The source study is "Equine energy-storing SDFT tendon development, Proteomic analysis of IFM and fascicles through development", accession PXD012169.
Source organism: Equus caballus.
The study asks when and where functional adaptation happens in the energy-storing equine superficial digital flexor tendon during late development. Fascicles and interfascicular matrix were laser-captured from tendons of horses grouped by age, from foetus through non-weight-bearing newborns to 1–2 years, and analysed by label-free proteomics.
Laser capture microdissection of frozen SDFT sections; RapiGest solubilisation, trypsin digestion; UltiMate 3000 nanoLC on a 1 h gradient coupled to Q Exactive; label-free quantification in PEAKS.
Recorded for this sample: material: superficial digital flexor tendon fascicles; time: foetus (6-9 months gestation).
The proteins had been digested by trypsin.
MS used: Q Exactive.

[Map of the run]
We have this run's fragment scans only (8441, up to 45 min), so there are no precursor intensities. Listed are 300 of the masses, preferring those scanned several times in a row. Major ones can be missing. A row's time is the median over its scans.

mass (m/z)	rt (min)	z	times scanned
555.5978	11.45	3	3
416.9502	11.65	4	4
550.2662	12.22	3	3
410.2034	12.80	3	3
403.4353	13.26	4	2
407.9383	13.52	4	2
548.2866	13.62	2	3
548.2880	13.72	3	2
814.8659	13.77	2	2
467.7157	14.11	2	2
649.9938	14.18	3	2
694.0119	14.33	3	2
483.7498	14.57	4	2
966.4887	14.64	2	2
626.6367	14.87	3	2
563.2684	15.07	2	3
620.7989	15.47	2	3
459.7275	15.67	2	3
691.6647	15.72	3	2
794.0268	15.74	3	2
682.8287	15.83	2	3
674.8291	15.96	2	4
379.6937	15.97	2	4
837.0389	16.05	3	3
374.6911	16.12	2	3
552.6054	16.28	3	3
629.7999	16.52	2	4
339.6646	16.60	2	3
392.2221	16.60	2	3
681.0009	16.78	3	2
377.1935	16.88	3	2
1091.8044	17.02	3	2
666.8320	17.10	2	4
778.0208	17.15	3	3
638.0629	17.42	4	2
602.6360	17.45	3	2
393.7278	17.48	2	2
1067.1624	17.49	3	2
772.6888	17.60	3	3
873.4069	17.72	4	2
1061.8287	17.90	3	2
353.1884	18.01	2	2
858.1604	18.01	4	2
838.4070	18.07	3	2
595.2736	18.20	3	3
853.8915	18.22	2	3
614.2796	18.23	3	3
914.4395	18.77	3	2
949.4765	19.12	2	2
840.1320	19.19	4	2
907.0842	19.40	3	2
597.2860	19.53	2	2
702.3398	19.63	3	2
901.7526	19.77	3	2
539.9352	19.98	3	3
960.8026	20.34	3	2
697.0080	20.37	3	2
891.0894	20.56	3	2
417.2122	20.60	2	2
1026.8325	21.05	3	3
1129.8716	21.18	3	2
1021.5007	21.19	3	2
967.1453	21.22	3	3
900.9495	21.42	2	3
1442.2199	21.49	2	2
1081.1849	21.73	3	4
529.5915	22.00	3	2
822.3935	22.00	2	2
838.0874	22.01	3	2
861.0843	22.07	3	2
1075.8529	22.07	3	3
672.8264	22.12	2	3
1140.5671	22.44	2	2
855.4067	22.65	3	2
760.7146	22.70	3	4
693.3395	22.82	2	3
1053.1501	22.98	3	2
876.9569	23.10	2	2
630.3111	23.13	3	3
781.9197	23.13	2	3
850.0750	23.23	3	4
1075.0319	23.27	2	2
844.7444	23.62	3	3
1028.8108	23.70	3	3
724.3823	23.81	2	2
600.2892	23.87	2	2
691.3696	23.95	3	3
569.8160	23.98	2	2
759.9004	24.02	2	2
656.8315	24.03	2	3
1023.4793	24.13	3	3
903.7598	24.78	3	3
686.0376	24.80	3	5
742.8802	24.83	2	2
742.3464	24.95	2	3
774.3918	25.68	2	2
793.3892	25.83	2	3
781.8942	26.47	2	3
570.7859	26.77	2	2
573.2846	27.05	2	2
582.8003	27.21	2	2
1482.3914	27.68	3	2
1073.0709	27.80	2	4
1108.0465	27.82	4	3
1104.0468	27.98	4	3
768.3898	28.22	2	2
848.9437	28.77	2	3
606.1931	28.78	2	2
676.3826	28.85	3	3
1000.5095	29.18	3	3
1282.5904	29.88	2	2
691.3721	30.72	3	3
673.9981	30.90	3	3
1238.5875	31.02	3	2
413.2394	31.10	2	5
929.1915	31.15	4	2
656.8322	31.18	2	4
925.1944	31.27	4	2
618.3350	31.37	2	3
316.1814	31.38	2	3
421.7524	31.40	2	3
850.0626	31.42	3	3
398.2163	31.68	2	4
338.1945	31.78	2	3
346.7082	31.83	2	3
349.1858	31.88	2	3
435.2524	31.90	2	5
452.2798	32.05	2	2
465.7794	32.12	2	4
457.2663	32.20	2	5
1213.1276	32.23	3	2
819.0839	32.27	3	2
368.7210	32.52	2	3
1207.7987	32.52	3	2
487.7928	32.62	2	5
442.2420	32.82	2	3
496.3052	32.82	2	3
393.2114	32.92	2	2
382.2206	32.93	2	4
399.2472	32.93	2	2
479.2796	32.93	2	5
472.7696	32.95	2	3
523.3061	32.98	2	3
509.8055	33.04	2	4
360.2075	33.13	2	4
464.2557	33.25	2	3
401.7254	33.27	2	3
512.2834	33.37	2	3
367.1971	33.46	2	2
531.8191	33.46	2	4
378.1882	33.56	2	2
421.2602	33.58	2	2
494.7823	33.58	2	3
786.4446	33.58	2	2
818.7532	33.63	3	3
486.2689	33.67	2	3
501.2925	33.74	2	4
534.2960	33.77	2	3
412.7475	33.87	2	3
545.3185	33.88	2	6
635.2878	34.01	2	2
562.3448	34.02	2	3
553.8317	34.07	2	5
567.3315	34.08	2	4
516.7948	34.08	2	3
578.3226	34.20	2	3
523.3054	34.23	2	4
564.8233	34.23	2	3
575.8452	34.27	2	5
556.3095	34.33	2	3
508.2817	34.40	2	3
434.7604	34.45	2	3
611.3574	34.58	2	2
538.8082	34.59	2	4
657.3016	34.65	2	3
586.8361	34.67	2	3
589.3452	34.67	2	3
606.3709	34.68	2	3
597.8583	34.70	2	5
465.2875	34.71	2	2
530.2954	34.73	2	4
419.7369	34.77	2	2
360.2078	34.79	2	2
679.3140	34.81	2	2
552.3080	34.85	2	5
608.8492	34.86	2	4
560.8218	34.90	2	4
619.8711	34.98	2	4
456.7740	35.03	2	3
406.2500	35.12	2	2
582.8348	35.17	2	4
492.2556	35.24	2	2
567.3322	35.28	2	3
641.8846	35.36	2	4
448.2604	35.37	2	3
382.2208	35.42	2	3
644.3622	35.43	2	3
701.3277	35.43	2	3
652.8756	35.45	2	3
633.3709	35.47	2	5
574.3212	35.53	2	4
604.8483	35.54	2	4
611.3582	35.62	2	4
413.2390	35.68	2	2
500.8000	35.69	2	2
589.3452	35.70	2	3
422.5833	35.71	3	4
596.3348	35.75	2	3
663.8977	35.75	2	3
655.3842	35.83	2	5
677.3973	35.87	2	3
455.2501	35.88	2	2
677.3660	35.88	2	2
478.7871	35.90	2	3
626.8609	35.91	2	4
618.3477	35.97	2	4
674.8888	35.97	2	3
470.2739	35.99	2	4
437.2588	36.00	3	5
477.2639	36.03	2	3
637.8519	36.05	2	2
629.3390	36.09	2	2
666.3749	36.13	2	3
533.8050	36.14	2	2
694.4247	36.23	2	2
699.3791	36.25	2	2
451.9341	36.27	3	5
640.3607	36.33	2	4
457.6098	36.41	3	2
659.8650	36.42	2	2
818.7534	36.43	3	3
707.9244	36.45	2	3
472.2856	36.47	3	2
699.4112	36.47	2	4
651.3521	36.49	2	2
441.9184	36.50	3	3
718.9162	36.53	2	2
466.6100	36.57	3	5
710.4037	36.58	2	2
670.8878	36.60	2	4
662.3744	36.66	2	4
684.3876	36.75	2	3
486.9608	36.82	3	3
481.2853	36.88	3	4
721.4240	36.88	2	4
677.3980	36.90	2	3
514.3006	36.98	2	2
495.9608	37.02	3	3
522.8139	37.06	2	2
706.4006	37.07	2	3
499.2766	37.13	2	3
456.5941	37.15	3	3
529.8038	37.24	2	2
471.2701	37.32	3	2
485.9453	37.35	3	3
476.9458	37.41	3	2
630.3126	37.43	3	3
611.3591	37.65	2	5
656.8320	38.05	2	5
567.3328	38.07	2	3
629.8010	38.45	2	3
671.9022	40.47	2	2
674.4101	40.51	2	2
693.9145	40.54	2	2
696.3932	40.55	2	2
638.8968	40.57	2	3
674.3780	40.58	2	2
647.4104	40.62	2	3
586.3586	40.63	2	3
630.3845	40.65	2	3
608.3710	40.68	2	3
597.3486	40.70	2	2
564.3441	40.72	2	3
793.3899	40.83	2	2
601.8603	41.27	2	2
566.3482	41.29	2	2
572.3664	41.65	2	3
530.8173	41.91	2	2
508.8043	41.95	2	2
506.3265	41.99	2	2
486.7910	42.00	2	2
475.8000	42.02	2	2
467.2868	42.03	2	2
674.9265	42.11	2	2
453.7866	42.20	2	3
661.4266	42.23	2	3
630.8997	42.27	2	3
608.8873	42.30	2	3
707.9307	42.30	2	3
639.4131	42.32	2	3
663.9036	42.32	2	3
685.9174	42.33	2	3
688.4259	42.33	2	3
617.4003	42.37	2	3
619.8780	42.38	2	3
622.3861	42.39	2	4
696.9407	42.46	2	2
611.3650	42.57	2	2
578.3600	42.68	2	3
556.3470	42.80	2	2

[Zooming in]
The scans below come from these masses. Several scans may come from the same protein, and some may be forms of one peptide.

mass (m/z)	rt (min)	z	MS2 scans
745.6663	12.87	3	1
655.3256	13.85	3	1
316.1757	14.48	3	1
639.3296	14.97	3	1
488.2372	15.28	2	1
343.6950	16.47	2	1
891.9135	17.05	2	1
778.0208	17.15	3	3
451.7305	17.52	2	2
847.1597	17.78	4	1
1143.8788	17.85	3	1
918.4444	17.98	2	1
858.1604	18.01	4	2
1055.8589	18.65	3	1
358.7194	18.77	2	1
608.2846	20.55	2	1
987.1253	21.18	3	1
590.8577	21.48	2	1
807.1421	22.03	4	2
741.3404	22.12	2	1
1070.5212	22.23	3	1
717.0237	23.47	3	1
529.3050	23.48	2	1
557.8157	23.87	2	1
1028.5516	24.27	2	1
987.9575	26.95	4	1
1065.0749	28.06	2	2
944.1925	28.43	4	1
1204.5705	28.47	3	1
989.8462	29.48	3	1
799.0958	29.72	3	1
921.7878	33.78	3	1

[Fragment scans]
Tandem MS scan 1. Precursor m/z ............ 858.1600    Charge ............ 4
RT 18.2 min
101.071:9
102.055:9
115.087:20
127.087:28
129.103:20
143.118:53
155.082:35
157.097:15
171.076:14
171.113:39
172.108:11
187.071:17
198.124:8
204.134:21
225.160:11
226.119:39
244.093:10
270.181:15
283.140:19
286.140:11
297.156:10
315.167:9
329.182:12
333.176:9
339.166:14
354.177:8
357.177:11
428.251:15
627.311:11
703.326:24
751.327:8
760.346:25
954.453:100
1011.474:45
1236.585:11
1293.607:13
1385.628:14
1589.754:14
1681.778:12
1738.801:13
Likeliest peptide: GLVGEP(ox)GPAGSKGESGNKGEP(ox)GAAGPQGPPGPSGEEGK [25%] or GLVGEP(ox)GP(ox)AGSKGESGNKGEPGAAGPQGPPGPSGEEGK [10%]
Localization is not certain.
Matched peaks, taking the likeliest candidate:
- Imm-Q, 101.071
- Imm-E, 102.055
- internal-GP-CO, 127.087
- y1-H2O, 129.103
- a2, 143.118
- internal-GP, 155.082
- internal-VG, 157.097
- internal-P(ox)G, 171.076
- b2, 171.113
- internal-GE, 187.071
- internal-PQ-CO, 198.124
- y2, 204.134
- internal-PQ, 226.119
- b3, 270.181
- internal-GPQ, 283.140
- internal-VGE, 286.140
- internal-AAGP, 297.156
- y3-H2O, 315.167
- y3, 333.176
- internal-P(ox)GPA, 339.166
- internal-AGPQ, 354.177
- y7, 703.326
- y8, 760.346
- y10, 954.453
- y11, 1011.474
- y13, 1236.585
- y14, 1293.607

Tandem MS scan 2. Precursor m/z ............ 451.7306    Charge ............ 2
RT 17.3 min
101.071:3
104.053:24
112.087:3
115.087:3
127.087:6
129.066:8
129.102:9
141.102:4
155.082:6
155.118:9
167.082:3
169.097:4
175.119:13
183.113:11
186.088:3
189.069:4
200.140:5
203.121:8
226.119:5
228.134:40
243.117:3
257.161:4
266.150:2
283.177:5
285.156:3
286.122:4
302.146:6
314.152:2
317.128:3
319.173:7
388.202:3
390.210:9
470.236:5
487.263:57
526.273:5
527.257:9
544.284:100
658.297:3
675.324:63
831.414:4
Likeliest peptide: AGVMGPAGSR [99%]
Matched peaks:
- a2, 101.071
- Imm-M, 104.053
- Imm-R-NH3, 112.087
- internal-GP-CO, 127.087
- b2, 129.066
- internal-PA-CO, 141.102
- internal-GP, 155.082
- internal-PA, 169.097
- y1, 175.119
- internal-MG, 189.069
- a3, 200.140
- internal-GPA, 226.119
- b3, 228.134
- internal-MGP, 286.122
- y3-NH3, 302.146
- y3, 319.173
- y4, 390.210
- y5-NH3, 470.236
- y5, 487.263
- y6-H2O, 526.273
- y6-NH3, 527.257
- y6, 544.284
- y7-NH3, 658.297
- y7, 675.324
- y9, 831.414

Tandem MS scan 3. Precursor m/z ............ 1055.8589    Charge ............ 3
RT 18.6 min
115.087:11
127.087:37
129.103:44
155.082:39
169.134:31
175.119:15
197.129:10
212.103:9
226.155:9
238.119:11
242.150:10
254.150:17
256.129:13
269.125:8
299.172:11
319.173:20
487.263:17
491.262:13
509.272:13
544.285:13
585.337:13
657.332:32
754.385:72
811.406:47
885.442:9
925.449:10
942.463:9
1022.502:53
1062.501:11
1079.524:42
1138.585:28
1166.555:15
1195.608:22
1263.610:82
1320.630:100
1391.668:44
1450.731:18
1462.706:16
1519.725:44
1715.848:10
Likeliest peptide: no reliable match

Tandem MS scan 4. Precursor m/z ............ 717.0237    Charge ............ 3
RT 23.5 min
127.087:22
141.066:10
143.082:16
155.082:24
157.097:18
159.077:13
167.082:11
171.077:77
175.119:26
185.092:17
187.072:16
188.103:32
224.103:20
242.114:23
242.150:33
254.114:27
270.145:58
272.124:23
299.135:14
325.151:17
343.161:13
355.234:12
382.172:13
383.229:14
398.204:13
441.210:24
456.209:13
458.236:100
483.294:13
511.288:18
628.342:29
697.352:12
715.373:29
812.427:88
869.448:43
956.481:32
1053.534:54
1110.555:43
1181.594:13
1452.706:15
Likeliest peptide: GEP(ox)GVLGAP(ox)GTAGPSGPSGLPGER [70%]
Matched peaks:
- internal-GP-CO, 127.087
- internal-P(ox)G-CO, 143.082
- internal-GP, 155.082
- internal-GV, 157.097
- a2, 159.077
- internal-P(ox)G, 171.077
- y1, 175.119
- internal-AP(ox), 185.092
- b2, 187.072
- internal-GAP(ox), 242.114
- internal-LGA, 242.150
- internal-P(ox)GV, 270.145
- a3, 272.124
- internal-GAP(ox)G, 299.135
- internal-AP(ox)GT, 343.161
- internal-P(ox)GVL, 383.229
- y8-NH3²⁺, 398.204
- y4-NH3, 441.210
- b5, 456.209
- y4, 458.236
- internal-P(ox)GVLGA, 511.288
- y6, 628.342
- b8, 697.352
- y7, 715.373
- y8, 812.427
- y9, 869.448
- y10, 956.481
- y11, 1053.534
- y12, 1110.555
- y13, 1181.594
- y16, 1452.706

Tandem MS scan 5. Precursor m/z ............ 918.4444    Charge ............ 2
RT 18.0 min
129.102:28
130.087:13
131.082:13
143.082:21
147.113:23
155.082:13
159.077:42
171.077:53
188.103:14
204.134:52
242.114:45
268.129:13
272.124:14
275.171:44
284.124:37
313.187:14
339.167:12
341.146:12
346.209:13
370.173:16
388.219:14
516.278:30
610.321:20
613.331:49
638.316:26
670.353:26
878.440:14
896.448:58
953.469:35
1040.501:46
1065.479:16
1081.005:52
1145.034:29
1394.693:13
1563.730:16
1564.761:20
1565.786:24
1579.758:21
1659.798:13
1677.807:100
Likeliest peptide: TGP(ox)P(ox)GPSGISGP(ox)P(ox)GPP(ox)GAAGK [75%]
Matched peaks:
- y1-H2O, 129.102
- y1-NH3, 130.087
- a2, 131.082
- internal-AA, 143.082
- y1, 147.113
- internal-GP, 155.082
- b2, 159.077
- internal-GP(ox), 171.077
- y2, 204.134
- internal-GPS, 242.114
- internal-P(ox)GP, 268.129
- b3, 272.124
- y3, 275.171
- internal-GP(ox)P(ox), 284.124
- internal-PP(ox)GA, 339.167
- internal-GP(ox)P(ox)G, 341.146
- y4, 346.209
- internal-P(ox)GAAG, 370.173
- y6, 516.278
- y7, 613.331
- y8, 670.353
- y10, 896.448
- y11, 953.469
- y12, 1040.501
- y16, 1394.693
- y18, 1564.761
- y19-H2O, 1659.798
- y19, 1677.807

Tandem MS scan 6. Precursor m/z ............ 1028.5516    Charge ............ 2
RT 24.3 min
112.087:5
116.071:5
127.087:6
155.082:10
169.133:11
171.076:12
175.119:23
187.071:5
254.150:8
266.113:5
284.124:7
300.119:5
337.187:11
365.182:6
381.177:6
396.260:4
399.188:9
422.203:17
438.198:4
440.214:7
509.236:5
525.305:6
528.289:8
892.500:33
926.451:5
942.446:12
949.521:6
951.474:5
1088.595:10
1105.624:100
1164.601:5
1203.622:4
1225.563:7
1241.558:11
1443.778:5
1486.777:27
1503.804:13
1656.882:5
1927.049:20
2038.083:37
Likeliest peptide: EGPVGLP(ox)GIDGRPGPIGPAGAR [40%]
Matched peaks:
- Imm-R-NH3, 112.087
- internal-GP-CO, 127.087
- internal-GP, 155.082
- internal-P(ox)G, 171.076
- y1, 175.119
- b2, 187.071
- internal-GPV, 254.150
- b3-H2O, 266.113
- b3, 284.124
- b4-H2O, 365.182
- internal-P(ox)GID, 399.188
- b5-H2O, 422.203
- b5, 440.214
- y6, 528.289
- y10, 892.500
- b10, 951.474
- y12-NH3, 1088.595
- y12, 1105.624
- b12, 1164.601
- y13-NH3, 1203.622
- y16-NH3, 1486.777
- y16, 1503.804
- y18-NH3, 1656.882
- y21, 1927.049

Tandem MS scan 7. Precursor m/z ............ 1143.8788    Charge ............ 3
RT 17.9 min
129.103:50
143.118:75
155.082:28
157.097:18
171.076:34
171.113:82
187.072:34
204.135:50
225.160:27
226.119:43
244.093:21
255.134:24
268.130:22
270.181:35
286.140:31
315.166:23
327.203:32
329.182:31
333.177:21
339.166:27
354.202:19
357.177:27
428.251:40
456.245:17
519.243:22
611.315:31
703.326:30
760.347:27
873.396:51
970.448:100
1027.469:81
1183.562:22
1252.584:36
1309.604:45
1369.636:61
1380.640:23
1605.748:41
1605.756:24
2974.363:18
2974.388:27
Likeliest peptide: no confident match

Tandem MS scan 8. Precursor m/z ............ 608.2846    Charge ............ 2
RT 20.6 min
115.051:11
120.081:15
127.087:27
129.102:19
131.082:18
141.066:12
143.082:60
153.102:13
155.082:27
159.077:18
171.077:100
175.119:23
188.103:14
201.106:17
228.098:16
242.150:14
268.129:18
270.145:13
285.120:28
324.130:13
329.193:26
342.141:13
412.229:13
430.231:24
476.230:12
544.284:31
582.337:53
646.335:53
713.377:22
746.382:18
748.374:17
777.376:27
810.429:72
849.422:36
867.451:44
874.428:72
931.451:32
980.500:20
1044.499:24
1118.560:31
Likeliest peptide: GGGP(ox)GPMGLM(ox)GPR [90%]
Matched peaks:
- b2, 115.051
- y1, 175.119
- internal-GGP(ox), 228.098
- internal-P(ox)GP, 268.129
- b4, 285.120
- b5-H2O, 324.130
- y3, 329.193
- b5, 342.141
- y4-CH4SO, 412.229
- y4, 476.230
- y6-CH4SO, 582.337
- y6, 646.335
- y7-CH4SO, 713.377
- y7, 777.376
- y8-CH4SO, 810.429
- y9-CH4SO, 867.451
- y8, 874.428
- y9, 931.451
- y10-CH4SO, 980.500
- y10, 1044.499

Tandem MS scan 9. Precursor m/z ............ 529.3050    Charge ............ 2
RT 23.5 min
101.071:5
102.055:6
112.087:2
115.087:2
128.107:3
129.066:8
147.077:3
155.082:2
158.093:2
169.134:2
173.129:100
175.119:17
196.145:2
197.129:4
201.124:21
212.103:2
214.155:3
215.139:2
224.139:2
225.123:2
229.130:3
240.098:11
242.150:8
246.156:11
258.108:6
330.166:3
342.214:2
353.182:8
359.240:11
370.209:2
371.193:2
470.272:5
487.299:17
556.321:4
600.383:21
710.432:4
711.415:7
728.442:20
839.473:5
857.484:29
Likeliest peptide: SLEQLQLAR [99%]
Matched peaks:
- Imm-Q, 101.071
- Imm-E, 102.055
- Imm-R-NH3, 112.087
- y1-NH3, 158.093
- a2, 173.129
- y1, 175.119
- b2, 201.124
- internal-QL-CO, 214.155
- y2-NH3, 229.130
- internal-EQ-H2O, 240.098
- internal-QL, 242.150
- y2, 246.156
- internal-EQ, 258.108
- b3, 330.166
- y3-NH3, 342.214
- internal-LEQ-H2O, 353.182
- y3, 359.240
- internal-QLQ, 370.209
- internal-LEQ, 371.193
- y4-NH3, 470.272
- y4, 487.299
- y5, 600.383
- y6-NH3, 711.415
- y6, 728.442
- y7-H2O, 839.473
- y7, 857.484

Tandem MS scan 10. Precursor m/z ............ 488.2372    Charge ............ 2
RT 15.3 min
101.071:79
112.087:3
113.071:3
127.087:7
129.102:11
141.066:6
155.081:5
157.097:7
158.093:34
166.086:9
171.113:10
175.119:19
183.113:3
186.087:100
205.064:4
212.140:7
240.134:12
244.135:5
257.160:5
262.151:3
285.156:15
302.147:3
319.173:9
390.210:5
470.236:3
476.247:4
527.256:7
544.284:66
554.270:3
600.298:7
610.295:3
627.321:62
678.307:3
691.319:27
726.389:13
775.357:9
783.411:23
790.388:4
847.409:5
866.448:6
Compared with scan 2, the neutral mass is about 73.01 Da heavier. Shared peaks include scan 2's y1, y3, y4 and y6.
Likeliest peptide: (cam)-AGVM(ox)GPAGSR [90%]
Matched peaks:
- a1, 101.071
- Imm-R-NH3, 112.087
- internal-GP-CO, 127.087
- internal-GV-CO, 129.102
- internal-GP, 155.081
- internal-GV, 157.097
- a2, 158.093
- y1, 175.119
- b2, 186.087
- internal-M(ox)G, 205.064
- y5²⁺, 244.135
- a3, 257.160
- y2, 262.151
- b3, 285.156
- y3-NH3, 302.147
- y3, 319.173
- y4, 390.210
- y5-NH3, 470.236
- y6-NH3, 527.256
- y6, 544.284
- y7-CH4SO, 627.321
- y7, 691.319
- y8-CH4SO, 726.389
- y9-CH4SO, 783.411
- y8, 790.388
- y9, 847.409

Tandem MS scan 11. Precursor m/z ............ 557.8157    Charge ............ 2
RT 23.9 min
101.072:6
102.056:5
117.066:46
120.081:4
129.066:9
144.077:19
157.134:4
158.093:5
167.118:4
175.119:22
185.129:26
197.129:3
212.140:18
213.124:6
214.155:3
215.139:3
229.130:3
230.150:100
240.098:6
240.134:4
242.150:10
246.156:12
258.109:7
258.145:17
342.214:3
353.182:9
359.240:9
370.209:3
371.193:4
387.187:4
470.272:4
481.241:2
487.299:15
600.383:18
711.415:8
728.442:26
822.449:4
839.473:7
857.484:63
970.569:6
Against scan 9, the neutral mass is about 57.02 Da heavier. Shared peaks include that scan's y1, y2, y3, y4, y5, y6 and y7. Shifted by that mass: that scan's b2 to 258.145, b3 to 387.187.
Likeliest peptide: (cam)-SLEQLQLAR [85%]
Matched peaks:
- Imm-Q, 101.072
- Imm-E, 102.056
- a1, 117.066
- internal-LA-CO, 157.134
- y1-NH3, 158.093
- y1, 175.119
- internal-LA, 185.129
- internal-QL-CO, 214.155
- y2-NH3, 229.130
- a2, 230.150
- internal-EQ-H2O, 240.098
- b2-H2O, 240.134
- internal-QL, 242.150
- y2, 246.156
- internal-EQ, 258.109
- b2, 258.145
- y3-NH3, 342.214
- internal-LEQ-H2O, 353.182
- y3, 359.240
- internal-QLQ, 370.209
- internal-LEQ, 371.193
- b3, 387.187
- y4-NH3, 470.272
- y4, 487.299
- y5, 600.383
- y6-NH3, 711.415
- y6, 728.442
- y7-H2O, 839.473
- y7, 857.484
- y8, 970.569

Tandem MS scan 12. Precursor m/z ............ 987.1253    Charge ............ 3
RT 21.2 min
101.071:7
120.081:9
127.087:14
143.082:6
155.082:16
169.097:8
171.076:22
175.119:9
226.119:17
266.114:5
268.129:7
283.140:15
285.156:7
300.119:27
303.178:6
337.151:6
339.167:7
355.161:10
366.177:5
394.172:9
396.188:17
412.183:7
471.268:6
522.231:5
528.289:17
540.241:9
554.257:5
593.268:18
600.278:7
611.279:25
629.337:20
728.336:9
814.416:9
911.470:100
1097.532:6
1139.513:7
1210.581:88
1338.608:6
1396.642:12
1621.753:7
Likeliest peptide: GPP(ox)GASGAP(ox)GPQGFQGPAGEP(ox)GEPGQTGPAGAR [65%]
Matched peaks:
- Imm-Q, 101.071
- Imm-F, 120.081
- a2, 127.087
- internal-P(ox)G-CO, 143.082
- b2, 155.082
- internal-PA, 169.097
- internal-P(ox)G, 171.076
- y1, 175.119
- internal-PQ, 226.119
- b3, 268.129
- internal-GPQ, 283.140
- internal-GEP(ox), 300.119
- y3, 303.178
- internal-PP(ox)GA, 339.167
- internal-PAGE, 355.161
- b5, 396.188
- internal-EPGQ, 412.183
- y5, 471.268
- b7-H2O, 522.231
- y6, 528.289
- b7, 540.241
- b8-H2O, 593.268
- internal-P(ox)GPQGF, 600.278
- b8, 611.279
- y7, 629.337
- y9, 814.416
- y10, 911.470
- y12, 1097.532
- y13, 1210.581
- b15, 1338.608
- y15, 1396.642
- y18, 1621.753

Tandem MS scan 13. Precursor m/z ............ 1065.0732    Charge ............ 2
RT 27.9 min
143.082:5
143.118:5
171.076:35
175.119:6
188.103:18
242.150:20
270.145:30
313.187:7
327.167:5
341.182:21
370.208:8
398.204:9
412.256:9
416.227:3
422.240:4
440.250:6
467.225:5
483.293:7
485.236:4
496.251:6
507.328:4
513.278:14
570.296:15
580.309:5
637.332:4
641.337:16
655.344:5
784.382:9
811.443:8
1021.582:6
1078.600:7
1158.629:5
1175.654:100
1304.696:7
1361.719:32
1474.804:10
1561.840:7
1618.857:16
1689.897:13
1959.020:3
Likeliest peptide: GLP(ox)GVAGSLGEPGPLGIAGPP(ox)GAR [70%]
Matched peaks:
- internal-P(ox)G-CO, 143.082
- a2, 143.118
- internal-P(ox)G, 171.076
- y1, 175.119
- internal-GIA, 242.150
- internal-P(ox)GV, 270.145
- a4, 313.187
- b4, 341.182
- internal-P(ox)GVAG, 398.204
- a5, 412.256
- y4, 416.227
- b5-H2O, 422.240
- b5, 440.250
- internal-P(ox)GVAGS, 485.236
- y5-NH3, 496.251
- y5, 513.278
- y6, 570.296
- b8-H2O, 637.332
- y7, 641.337
- b8, 655.344
- y9, 811.443
- y11, 1021.582
- y12, 1078.600
- y13-NH3, 1158.629
- y13, 1175.654
- y14, 1304.696
- y15, 1361.719
- y16, 1474.804
- y17, 1561.840
- y18, 1618.857
- y19, 1689.897
- y22, 1959.020

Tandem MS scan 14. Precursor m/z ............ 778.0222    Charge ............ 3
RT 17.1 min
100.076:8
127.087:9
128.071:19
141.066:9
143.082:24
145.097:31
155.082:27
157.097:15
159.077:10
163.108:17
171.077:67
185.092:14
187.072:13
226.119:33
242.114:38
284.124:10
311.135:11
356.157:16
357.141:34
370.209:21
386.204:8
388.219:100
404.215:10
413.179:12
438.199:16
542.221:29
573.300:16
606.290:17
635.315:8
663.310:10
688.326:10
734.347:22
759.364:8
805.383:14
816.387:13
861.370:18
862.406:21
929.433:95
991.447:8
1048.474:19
Likeliest peptide: unidentified

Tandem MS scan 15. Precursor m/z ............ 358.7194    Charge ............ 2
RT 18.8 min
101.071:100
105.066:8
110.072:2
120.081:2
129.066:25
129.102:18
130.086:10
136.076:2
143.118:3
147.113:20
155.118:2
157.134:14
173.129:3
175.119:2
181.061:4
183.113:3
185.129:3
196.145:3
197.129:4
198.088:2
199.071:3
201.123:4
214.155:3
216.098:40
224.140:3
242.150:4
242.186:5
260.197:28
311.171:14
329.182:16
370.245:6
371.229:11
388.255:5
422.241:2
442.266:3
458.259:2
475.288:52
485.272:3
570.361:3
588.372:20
Likeliest peptide: GALSQLK [98%]
Matched peaks:
- a2, 101.071
- b2, 129.066
- y1-H2O, 129.102
- y1-NH3, 130.086
- y1, 147.113
- internal-AL-CO, 157.134
- internal-LS-CO, 173.129
- internal-LS-H2O, 183.113
- internal-AL, 185.129
- internal-SQ-H2O, 198.088
- internal-LS, 201.123
- a3, 214.155
- internal-SQ, 216.098
- b3-H2O, 224.140
- b3, 242.150
- y2-H2O, 242.186
- y2, 260.197
- b4-H2O, 311.171
- b4, 329.182
- y3-H2O, 370.245
- y3-NH3, 371.229
- y3, 388.255
- internal-LSQL, 442.266
- y4-NH3, 458.259
- y4, 475.288
- y5-H2O, 570.361
- y5, 588.372

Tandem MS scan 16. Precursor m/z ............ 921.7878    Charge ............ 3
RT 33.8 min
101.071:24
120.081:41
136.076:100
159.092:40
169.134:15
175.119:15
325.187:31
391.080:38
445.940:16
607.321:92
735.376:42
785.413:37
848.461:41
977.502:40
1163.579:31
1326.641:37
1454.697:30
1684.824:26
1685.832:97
Likeliest peptide: ASYSGVSLFSNPVQYWEIQPSTFR [90%]
Matched peaks:
- Imm-Q, 101.071
- Imm-F, 120.081
- Imm-Y, 136.076
- Imm-W, 159.092
- y1, 175.119
- internal-PVQ, 325.187
- y5, 607.321
- y6, 735.376
- y7, 848.461
- y8, 977.502
- y9, 1163.579
- y10, 1326.641
- y11, 1454.697

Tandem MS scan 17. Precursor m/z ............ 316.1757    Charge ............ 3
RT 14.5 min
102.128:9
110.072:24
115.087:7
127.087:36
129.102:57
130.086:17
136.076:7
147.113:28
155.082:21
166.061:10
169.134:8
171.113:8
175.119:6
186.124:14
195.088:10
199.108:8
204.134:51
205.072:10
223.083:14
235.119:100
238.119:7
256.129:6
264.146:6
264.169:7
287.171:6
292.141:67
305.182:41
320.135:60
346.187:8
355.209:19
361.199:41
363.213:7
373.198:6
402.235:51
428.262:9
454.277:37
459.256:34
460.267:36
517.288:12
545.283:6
Likeliest peptide: PHGPVGPTGK [99%]
Matched peaks:
- Imm-H, 110.072
- internal-GP-CO, 127.087
- y1-H2O, 129.102
- y1-NH3, 130.086
- y1, 147.113
- internal-GP, 155.082
- internal-PT-CO, 171.113
- y2-H2O, 186.124
- internal-HG, 195.088
- internal-PT, 199.108
- y2, 204.134
- b2, 235.119
- internal-GPT-H2O, 238.119
- internal-GPT, 256.129
- a3, 264.146
- y3-H2O, 287.171
- b3, 292.141
- y3, 305.182
- y4, 402.235
- y5, 459.256
- a6, 517.288
- b6, 545.283

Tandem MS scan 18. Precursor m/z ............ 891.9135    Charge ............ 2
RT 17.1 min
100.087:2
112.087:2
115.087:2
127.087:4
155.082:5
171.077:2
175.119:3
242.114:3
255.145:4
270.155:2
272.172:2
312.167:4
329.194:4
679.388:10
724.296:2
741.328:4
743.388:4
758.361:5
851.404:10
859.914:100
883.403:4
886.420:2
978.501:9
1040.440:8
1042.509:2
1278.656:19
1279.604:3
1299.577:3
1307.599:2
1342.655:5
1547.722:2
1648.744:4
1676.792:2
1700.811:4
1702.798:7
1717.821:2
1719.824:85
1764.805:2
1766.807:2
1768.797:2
Likeliest peptide: GPNGDSGRP(ox)GEPGLM(ox)GPR [25%] or GPNGDSGRP(ox)GEP(ox)GLMGPR [15%]
Localization is not certain.
Matched peaks, taking the likeliest candidate:
- Imm-R-NH3, 112.087
- a2, 127.087
- b2, 155.082
- y1, 175.119
- y2-NH3, 255.145
- y2, 272.172
- y3-NH3, 312.167
- y3, 329.194
- y7-CH4SO, 679.388
- b8-NH3, 724.296
- b8, 741.328
- y7, 743.388
- precursor-CH4SO²⁺, 859.914
- precursor-NH3²⁺, 883.403
- y10-CH4SO, 978.501
- b11, 1040.440
- y10, 1042.509
- y13-CH4SO, 1278.656
- a14, 1279.604
- b14, 1307.599
- y13, 1342.655

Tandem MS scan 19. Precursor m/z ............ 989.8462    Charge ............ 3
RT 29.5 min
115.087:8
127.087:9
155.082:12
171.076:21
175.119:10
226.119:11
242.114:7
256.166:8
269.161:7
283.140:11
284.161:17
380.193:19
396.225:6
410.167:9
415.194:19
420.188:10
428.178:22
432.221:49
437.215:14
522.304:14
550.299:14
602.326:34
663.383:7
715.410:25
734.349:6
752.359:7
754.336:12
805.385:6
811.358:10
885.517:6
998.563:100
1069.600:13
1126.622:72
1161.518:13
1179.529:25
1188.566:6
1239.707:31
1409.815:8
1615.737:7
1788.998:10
Likeliest peptide: GPSGEPGTAGPP(ox)GTPGPQGLLGAP(ox)GILGLP(ox)GSR [65%]
Matched peaks:
- a2, 127.087
- b2, 155.082
- internal-P(ox)G, 171.076
- y1, 175.119
- internal-PQ, 226.119
- b3, 242.114
- internal-GPQ, 283.140
- internal-P(ox)GI, 284.161
- internal-PGPQ, 380.193
- internal-PQGL, 396.225
- b5-H2O, 410.167
- y4-NH3, 415.194
- b5, 428.178
- y4, 432.221
- internal-PGPQG, 437.215
- internal-PGPQGL, 550.299
- y6, 602.326
- y7, 715.410
- b9, 754.336
- b10, 811.358
- y9, 885.517
- y10, 998.563
- y11, 1069.600
- y12, 1126.622
- b14-H2O, 1161.518
- b14, 1179.529
- y13, 1239.707
- y15, 1409.815
- b19, 1615.737
- y19, 1788.998

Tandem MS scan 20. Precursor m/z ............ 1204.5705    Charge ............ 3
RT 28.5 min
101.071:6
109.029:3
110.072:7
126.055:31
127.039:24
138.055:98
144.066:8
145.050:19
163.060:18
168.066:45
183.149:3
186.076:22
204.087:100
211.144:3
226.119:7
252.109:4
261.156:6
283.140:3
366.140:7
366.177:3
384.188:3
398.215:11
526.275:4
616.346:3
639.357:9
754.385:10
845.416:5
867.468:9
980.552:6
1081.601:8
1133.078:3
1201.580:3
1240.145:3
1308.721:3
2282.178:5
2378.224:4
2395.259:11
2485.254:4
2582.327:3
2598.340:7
Likeliest peptide: IPQGTFSNLEN(HexNAc2Hex5)LTLLDLQHNK [90%]
Matched peaks:
- Imm-Q, 101.071
- Imm-H, 110.072
- oxonium HexNAc fragment, 138.055
- oxonium HexNAc fragment, 144.066
- oxonium HexNAc-2H2O, 168.066
- a2, 183.149
- oxonium HexNAc-H2O, 186.076
- oxonium HexNAc, 204.087
- b2, 211.144
- internal-PQ, 226.119
- internal-HN, 252.109
- y2, 261.156
- internal-PQG, 283.140
- oxonium HexHexNAc, 366.140
- internal-PQGT, 384.188
- y3, 398.215
- y4, 526.275
- y5, 639.357
- y6, 754.385
- b8, 845.416
- y7, 867.468
- y8, 980.552
- y9, 1081.601
- y20-NH3²⁺, 1133.078
- b11, 1201.580
- y11, 1308.721
- y20, 2282.178
- Y0, 2395.259
- Y1, 2598.340

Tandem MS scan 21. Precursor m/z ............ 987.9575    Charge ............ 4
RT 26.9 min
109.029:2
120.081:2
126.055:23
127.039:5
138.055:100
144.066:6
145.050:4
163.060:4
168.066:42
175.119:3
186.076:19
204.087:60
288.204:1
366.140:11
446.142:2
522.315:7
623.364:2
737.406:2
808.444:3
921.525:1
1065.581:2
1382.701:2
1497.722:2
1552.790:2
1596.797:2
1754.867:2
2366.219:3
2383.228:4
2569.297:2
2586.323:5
Likeliest peptide: LGLSFNSISAVDNGSLANTPHLR carrying about 1566 Da of N-glycan of unsettled composition [90%]
Matched peaks:
- Imm-F, 120.081
- oxonium HexNAc fragment, 138.055
- oxonium HexNAc fragment, 144.066
- oxonium HexNAc-2H2O, 168.066
- y1, 175.119
- oxonium HexNAc-H2O, 186.076
- oxonium HexNAc, 204.087
- y2, 288.204
- oxonium HexHexNAc, 366.140
- y4, 522.315
- y5, 623.364
- y6, 737.406
- y7, 808.444
- y8, 921.525
- y10, 1065.581
- Y0, 2383.228
- Y1, 2586.323

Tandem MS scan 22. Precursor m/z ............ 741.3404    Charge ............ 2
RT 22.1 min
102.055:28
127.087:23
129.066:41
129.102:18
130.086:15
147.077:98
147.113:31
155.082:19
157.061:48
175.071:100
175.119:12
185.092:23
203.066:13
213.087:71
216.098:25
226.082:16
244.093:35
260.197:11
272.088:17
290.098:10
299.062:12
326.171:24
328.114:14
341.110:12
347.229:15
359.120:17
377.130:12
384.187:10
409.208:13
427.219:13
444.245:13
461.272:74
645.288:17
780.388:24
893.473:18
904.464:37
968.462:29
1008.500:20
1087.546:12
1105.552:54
Likeliest peptide: SSSDPDLTW(diox)NSLK [85%]
Matched peaks:
- y1-H2O, 129.102
- y1-NH3, 130.086
- a2, 147.077
- y1, 147.113
- b2-H2O, 157.061
- b2, 175.071
- internal-DP-CO, 185.092
- internal-SD, 203.066
- internal-DP, 213.087
- b3-H2O, 244.093
- y2, 260.197
- internal-SSD-H2O, 272.088
- internal-SSD, 290.098
- internal-PDL, 326.171
- internal-DPD, 328.114
- y3, 347.229
- b4-H2O, 359.120
- b4, 377.130
- internal-PDLT, 427.219
- y4-NH3, 444.245
- y4, 461.272
- internal-PDLTW(diox), 645.288
- y6, 780.388
- y7, 893.473
- y8, 1008.500
- y9-H2O, 1087.546
- y9, 1105.552

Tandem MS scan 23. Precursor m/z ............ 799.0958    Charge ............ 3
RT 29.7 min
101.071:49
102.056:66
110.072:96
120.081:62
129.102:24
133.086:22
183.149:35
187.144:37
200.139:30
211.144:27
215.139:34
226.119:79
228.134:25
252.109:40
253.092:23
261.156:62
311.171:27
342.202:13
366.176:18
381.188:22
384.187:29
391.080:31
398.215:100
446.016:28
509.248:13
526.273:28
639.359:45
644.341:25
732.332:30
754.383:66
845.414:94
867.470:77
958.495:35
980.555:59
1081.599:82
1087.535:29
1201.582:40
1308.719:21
Likeliest peptide: IPQGTFSNLENLTLLDLQHNK [95%]
Matched peaks:
- Imm-Q, 101.071
- Imm-E, 102.056
- Imm-H, 110.072
- Imm-F, 120.081
- y1-H2O, 129.102
- a2, 183.149
- internal-LT-CO, 187.144
- internal-NL-CO, 200.139
- b2, 211.144
- internal-LT, 215.139
- internal-PQ, 226.119
- internal-NL, 228.134
- internal-HN, 252.109
- y2, 261.156
- internal-LLD, 342.202
- y3-NH3, 381.188
- internal-PQGT, 384.187
- y3, 398.215
- y4-NH3, 509.248
- y4, 526.273
- y5, 639.359
- b6, 644.341
- y6, 754.383
- b8, 845.414
- y7, 867.470
- b9, 958.495
- y8, 980.555
- y9, 1081.599
- b10, 1087.535
- b11, 1201.582
- y11, 1308.719

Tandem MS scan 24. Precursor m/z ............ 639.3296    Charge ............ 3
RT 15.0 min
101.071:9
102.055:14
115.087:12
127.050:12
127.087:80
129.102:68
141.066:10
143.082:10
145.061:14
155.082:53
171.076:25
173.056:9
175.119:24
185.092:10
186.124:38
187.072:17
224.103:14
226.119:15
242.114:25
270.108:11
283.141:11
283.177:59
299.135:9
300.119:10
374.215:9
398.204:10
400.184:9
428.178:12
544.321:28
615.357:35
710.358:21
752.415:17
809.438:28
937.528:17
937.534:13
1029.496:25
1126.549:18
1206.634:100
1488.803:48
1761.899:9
Likeliest peptide: GPSGEPGKPGDKGHAGLAGAR [99%]
Matched peaks:
- Imm-E, 102.055
- internal-SG-H2O, 127.050
- a2, 127.087
- internal-SG, 145.061
- b2, 155.082
- internal-GD, 173.056
- y1, 175.119
- internal-PS, 185.092
- internal-GK, 186.124
- internal-GE, 187.072
- b3-H2O, 224.103
- b3, 242.114
- internal-PGD, 270.108
- internal-PGK, 283.177
- b4, 299.135
- y4, 374.215
- internal-KPGD, 398.204
- a5, 400.184
- b5, 428.178
- y6, 544.321
- y7, 615.357
- y8, 752.415
- y9, 809.438
- y10, 937.534
- y13, 1206.634
- y16, 1488.803
- y19, 1761.899

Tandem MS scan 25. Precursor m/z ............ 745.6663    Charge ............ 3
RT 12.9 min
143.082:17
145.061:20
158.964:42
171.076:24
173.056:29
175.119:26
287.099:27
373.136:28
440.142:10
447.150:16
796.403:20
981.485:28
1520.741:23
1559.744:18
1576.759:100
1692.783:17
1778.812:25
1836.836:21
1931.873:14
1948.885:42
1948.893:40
Likeliest peptide: DGNP(ox)GSDGPP(ox)GRDGQP(ox)GHKGER [35%]
Matched peaks:
- internal-P(ox)G-CO, 143.082
- a2, 145.061
- internal-P(ox)G, 171.076
- b2, 173.056
- y1, 175.119
- b3, 287.099
- internal-P(ox)GSD, 373.136
- b5-NH3, 440.142
- y7, 796.403
- y9, 981.485
- y15-NH3, 1559.744
- y15, 1576.759
- y17, 1778.812
- y19-NH3, 1931.873
- y19, 1948.885

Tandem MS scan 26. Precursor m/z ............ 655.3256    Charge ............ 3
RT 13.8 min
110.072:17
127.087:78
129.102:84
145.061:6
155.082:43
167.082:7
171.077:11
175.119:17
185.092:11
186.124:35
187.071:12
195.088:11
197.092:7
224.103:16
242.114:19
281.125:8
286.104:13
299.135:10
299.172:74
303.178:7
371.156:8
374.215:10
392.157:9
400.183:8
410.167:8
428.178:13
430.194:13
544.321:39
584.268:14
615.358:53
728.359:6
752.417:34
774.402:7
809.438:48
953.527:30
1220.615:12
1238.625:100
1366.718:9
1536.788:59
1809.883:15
Likeliest peptide: unknown

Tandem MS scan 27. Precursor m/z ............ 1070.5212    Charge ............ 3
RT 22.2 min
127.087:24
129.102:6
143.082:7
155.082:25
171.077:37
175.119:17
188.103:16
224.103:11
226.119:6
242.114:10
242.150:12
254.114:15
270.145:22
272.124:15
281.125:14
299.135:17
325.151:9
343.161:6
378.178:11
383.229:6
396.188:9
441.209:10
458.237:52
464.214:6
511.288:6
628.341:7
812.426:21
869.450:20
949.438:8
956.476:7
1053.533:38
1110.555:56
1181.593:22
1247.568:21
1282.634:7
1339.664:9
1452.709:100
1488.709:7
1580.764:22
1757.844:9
Likeliest peptide: GPSGPPGPDGNKGEP(ox)GVLGAP(ox)GTAGPSGPSGLPGER [70%]
Matched peaks:
- a2, 127.087
- internal-P(ox)G-CO, 143.082
- b2, 155.082
- internal-P(ox)G, 171.077
- y1, 175.119
- b3-H2O, 224.103
- internal-AGP, 226.119
- b3, 242.114
- internal-LGA, 242.150
- internal-P(ox)GT-H2O, 254.114
- internal-P(ox)GV, 270.145
- internal-P(ox)GT, 272.124
- b4-H2O, 281.125
- b4, 299.135
- internal-AP(ox)GT, 343.161
- b5-H2O, 378.178
- internal-P(ox)GVL, 383.229
- b5, 396.188
- y4-NH3, 441.209
- y4, 458.237
- internal-PPGPD, 464.214
- internal-P(ox)GVLGA, 511.288
- y6, 628.341
- y8, 812.426
- y9, 869.450
- y10, 956.476
- y11, 1053.533
- y12, 1110.555
- y13, 1181.593
- b14, 1247.568
- y14, 1282.634
- y15, 1339.664
- y16, 1452.709
- y18, 1580.764
- b20, 1757.844

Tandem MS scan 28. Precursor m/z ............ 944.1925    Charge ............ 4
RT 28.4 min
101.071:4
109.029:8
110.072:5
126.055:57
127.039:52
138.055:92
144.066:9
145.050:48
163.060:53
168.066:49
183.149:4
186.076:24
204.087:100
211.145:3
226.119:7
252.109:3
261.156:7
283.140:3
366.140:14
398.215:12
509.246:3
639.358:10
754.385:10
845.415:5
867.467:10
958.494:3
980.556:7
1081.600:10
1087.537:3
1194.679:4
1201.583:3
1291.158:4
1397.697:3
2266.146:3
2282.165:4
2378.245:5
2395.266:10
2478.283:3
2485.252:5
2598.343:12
Likeliest peptide: IPQGTFSNLEN(HexNAc2Hex6)LTLLDLQHNK [90%]
Matched peaks:
- Imm-Q, 101.071
- Imm-H, 110.072
- oxonium HexNAc fragment, 138.055
- oxonium HexNAc fragment, 144.066
- oxonium HexNAc-2H2O, 168.066
- a2, 183.149
- oxonium HexNAc-H2O, 186.076
- oxonium HexNAc, 204.087
- b2, 211.145
- internal-PQ, 226.119
- internal-HN, 252.109
- y2, 261.156
- internal-PQG, 283.140
- oxonium HexHexNAc, 366.140
- y3, 398.215
- y4-NH3, 509.246
- y5, 639.358
- y6, 754.385
- b8, 845.415
- y7, 867.467
- b9, 958.494
- y8, 980.556
- y9, 1081.600
- b10, 1087.537
- y10, 1194.679
- b11, 1201.583
- b13-H2O, 1397.697
- y20, 2282.165
- Y0, 2395.266
- Y1, 2598.343

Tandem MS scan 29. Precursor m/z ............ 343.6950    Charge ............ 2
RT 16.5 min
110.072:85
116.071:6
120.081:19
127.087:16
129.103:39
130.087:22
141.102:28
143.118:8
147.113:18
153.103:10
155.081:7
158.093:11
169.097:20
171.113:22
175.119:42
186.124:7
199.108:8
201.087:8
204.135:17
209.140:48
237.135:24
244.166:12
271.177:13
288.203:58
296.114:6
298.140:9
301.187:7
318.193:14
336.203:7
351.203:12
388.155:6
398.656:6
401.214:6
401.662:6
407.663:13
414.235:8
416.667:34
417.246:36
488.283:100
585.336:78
Likeliest peptide: TPAGVNK [95%]
Matched peaks:
- y1-H2O, 129.103
- y1-NH3, 130.087
- y1, 147.113
- a2, 171.113
- b2, 199.108
- y4, 417.246
- y5, 488.283
- y6, 585.336

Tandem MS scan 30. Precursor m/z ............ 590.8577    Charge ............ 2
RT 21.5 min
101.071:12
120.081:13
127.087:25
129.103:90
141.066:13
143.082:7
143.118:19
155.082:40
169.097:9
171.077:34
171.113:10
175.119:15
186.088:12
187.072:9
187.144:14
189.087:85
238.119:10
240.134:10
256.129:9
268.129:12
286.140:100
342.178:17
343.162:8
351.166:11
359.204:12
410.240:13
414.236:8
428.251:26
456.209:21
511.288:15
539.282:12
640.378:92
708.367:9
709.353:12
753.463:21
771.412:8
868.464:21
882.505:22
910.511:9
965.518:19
Likeliest peptide: GLKEIPAIPSR [99%]
Matched peaks:
- a2, 143.118
- b2, 171.113
- y1, 175.119
- y3-NH3, 342.178
- y3, 359.204
- b4-H2O, 410.240
- b4, 428.251
- y6, 640.378
- y7, 753.463
- y8, 882.505

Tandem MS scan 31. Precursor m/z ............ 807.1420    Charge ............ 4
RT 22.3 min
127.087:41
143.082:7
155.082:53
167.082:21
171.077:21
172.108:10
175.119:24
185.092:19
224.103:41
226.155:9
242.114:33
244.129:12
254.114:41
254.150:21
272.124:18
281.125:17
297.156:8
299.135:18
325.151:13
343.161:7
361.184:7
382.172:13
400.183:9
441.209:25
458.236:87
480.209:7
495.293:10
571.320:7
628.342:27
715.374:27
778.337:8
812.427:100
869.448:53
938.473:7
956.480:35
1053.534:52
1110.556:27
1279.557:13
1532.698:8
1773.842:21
Likeliest peptide: GPSGPP(ox)GPDGNKGEP(ox)GVLGAP(ox)GTAGPSGPSGLPGER [20%] or GPSGPP(ox)GP(ox)DGNKGEPGVLGAP(ox)GTAGPSGPSGLPGER [5%] or GPSGP(ox)P(ox)GPDGNKGEPGVLGAP(ox)GTAGPSGPSGLPGER [5%]
Localization is not certain.
Matched peaks, taking the likeliest candidate:
- a2, 127.087
- internal-P(ox)G-CO, 143.082
- b2, 155.082
- internal-PS-H2O, 167.082
- internal-P(ox)G, 171.077
- y1, 175.119
- internal-PS, 185.092
- b3-H2O, 224.103
- b3, 242.114
- internal-P(ox)GT-H2O, 254.114
- internal-P(ox)GT, 272.124
- b4-H2O, 281.125
- b4, 299.135
- internal-GPP(ox)G, 325.151
- internal-AP(ox)GT, 343.161
- y3, 361.184
- internal-P(ox)GTAG, 400.183
- y4-NH3, 441.209
- y4, 458.236
- internal-PP(ox)GPD, 480.209
- y5, 571.320
- y6, 628.342
- y7, 715.374
- b9, 778.337
- y8, 812.427
- y9, 869.448
- y10-H2O, 938.473
- y10, 956.480
- y11, 1053.534
- y12, 1110.556
- b17, 1532.698
- b20, 1773.842

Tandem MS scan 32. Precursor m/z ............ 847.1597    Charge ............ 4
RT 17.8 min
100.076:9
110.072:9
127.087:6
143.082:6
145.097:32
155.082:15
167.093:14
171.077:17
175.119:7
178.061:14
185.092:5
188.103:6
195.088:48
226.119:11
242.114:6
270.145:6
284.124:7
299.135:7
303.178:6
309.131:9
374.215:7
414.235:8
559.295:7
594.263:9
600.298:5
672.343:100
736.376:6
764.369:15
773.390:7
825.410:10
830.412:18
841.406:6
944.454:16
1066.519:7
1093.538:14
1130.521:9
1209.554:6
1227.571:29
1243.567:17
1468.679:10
Likeliest peptide: no reliable match

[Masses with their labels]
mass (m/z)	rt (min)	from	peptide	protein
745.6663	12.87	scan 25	DGNP(ox)GSDGPP(ox)GRDGQP(ox)GHKGER (only a guess)	COL1A2, if the peptide is right
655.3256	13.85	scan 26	unknown	-
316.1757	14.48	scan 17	PHGPVGPTGK	COL1A2
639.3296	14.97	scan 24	GPSGEPGKPGDKGHAGLAGAR	COL1A2
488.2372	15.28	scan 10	(cam)-AGVM(ox)GPAGSR	COL1A2
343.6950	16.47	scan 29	TPAGVNK	TASOR2
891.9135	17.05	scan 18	GPNGDSGRP(ox)GEPGLM(ox)GPR (only a guess)	COL1A2, if the peptide is right
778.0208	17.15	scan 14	unknown	-
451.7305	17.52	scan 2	AGVMGPAGSR	COL1A2
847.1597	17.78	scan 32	unknown	-
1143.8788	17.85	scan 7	unknown	-
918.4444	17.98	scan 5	TGP(ox)P(ox)GPSGISGP(ox)P(ox)GPP(ox)GAAGK (uncertain)	COL1A2, if the peptide is right
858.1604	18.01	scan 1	GLVGEP(ox)GPAGSKGESGNKGEP(ox)GAAGPQGPPGPSGEEGK (only a guess)	COL1A2, if the peptide is right
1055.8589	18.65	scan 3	unknown	-
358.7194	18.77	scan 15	GALSQLK	KERA
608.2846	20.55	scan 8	GGGP(ox)GPMGLM(ox)GPR	COL1A2
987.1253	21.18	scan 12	GPP(ox)GASGAP(ox)GPQGFQGPAGEP(ox)GEPGQTGPAGAR (uncertain)	COL1A2, if the peptide is right
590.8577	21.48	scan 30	GLKEIPAIPSR	KERA
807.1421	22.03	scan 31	GPSGPP(ox)GPDGNKGEP(ox)GVLGAP(ox)GTAGPSGPSGLPGER (only a guess)	COL1A2, if the peptide is right
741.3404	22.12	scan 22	SSSDPDLTW(diox)NSLK	TF
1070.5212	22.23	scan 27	GPSGPPGPDGNKGEP(ox)GVLGAP(ox)GTAGPSGPSGLPGER (uncertain)	COL1A2, if the peptide is right
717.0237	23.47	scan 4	GEP(ox)GVLGAP(ox)GTAGPSGPSGLPGER (uncertain)	COL1A2, if the peptide is right
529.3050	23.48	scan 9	SLEQLQLAR	KERA
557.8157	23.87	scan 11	(cam)-SLEQLQLAR	KERA
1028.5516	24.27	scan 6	EGPVGLP(ox)GIDGRPGPIGPAGAR (only a guess)	COL1A2, if the peptide is right
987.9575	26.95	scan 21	LGLSFNSISAVDNGSLANTPHLR plus an N-glycan near 1566 Da; its composition is open	DCN
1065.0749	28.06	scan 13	GLP(ox)GVAGSLGEPGPLGIAGPP(ox)GAR (uncertain)	COL1A2, if the peptide is right
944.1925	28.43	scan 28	IPQGTFSNLEN(HexNAc2Hex6)LTLLDLQHNK	KERA
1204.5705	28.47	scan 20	IPQGTFSNLEN(HexNAc2Hex5)LTLLDLQHNK	KERA
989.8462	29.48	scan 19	GPSGEPGTAGPP(ox)GTPGPQGLLGAP(ox)GILGLP(ox)GSR (uncertain)	COL1A2, if the peptide is right
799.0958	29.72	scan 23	IPQGTFSNLENLTLLDLQHNK	KERA
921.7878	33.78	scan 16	ASYSGVSLFSNPVQYWEIQPSTFR	DCN

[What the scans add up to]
- Scans 2, 8, 10, 17 and 24: 4 peptides of Collagen type I alpha 2 chain (COL1A2, F6RTI8). These scans cover residues 85-97, 412-421, 497-517 and 963-972 of its 1364 residues. Scans 1, 4, 5, 6, 12, 13, 18, 19, 25, 27 and 31 may belong here too.
- Scans 9, 11, 15, 20, 23, 28 and 30: 4 peptides of Keratocan (KERA, A0A3Q2H3R3). These scans cover residues 99-109, 152-158, 180-188 and 194-214 of its 389 residues.
- Scans 16 and 21: 2 peptides of Decorin (DCN, O46542). These scans cover residues 251-273 and 323-346 of its 360 residues.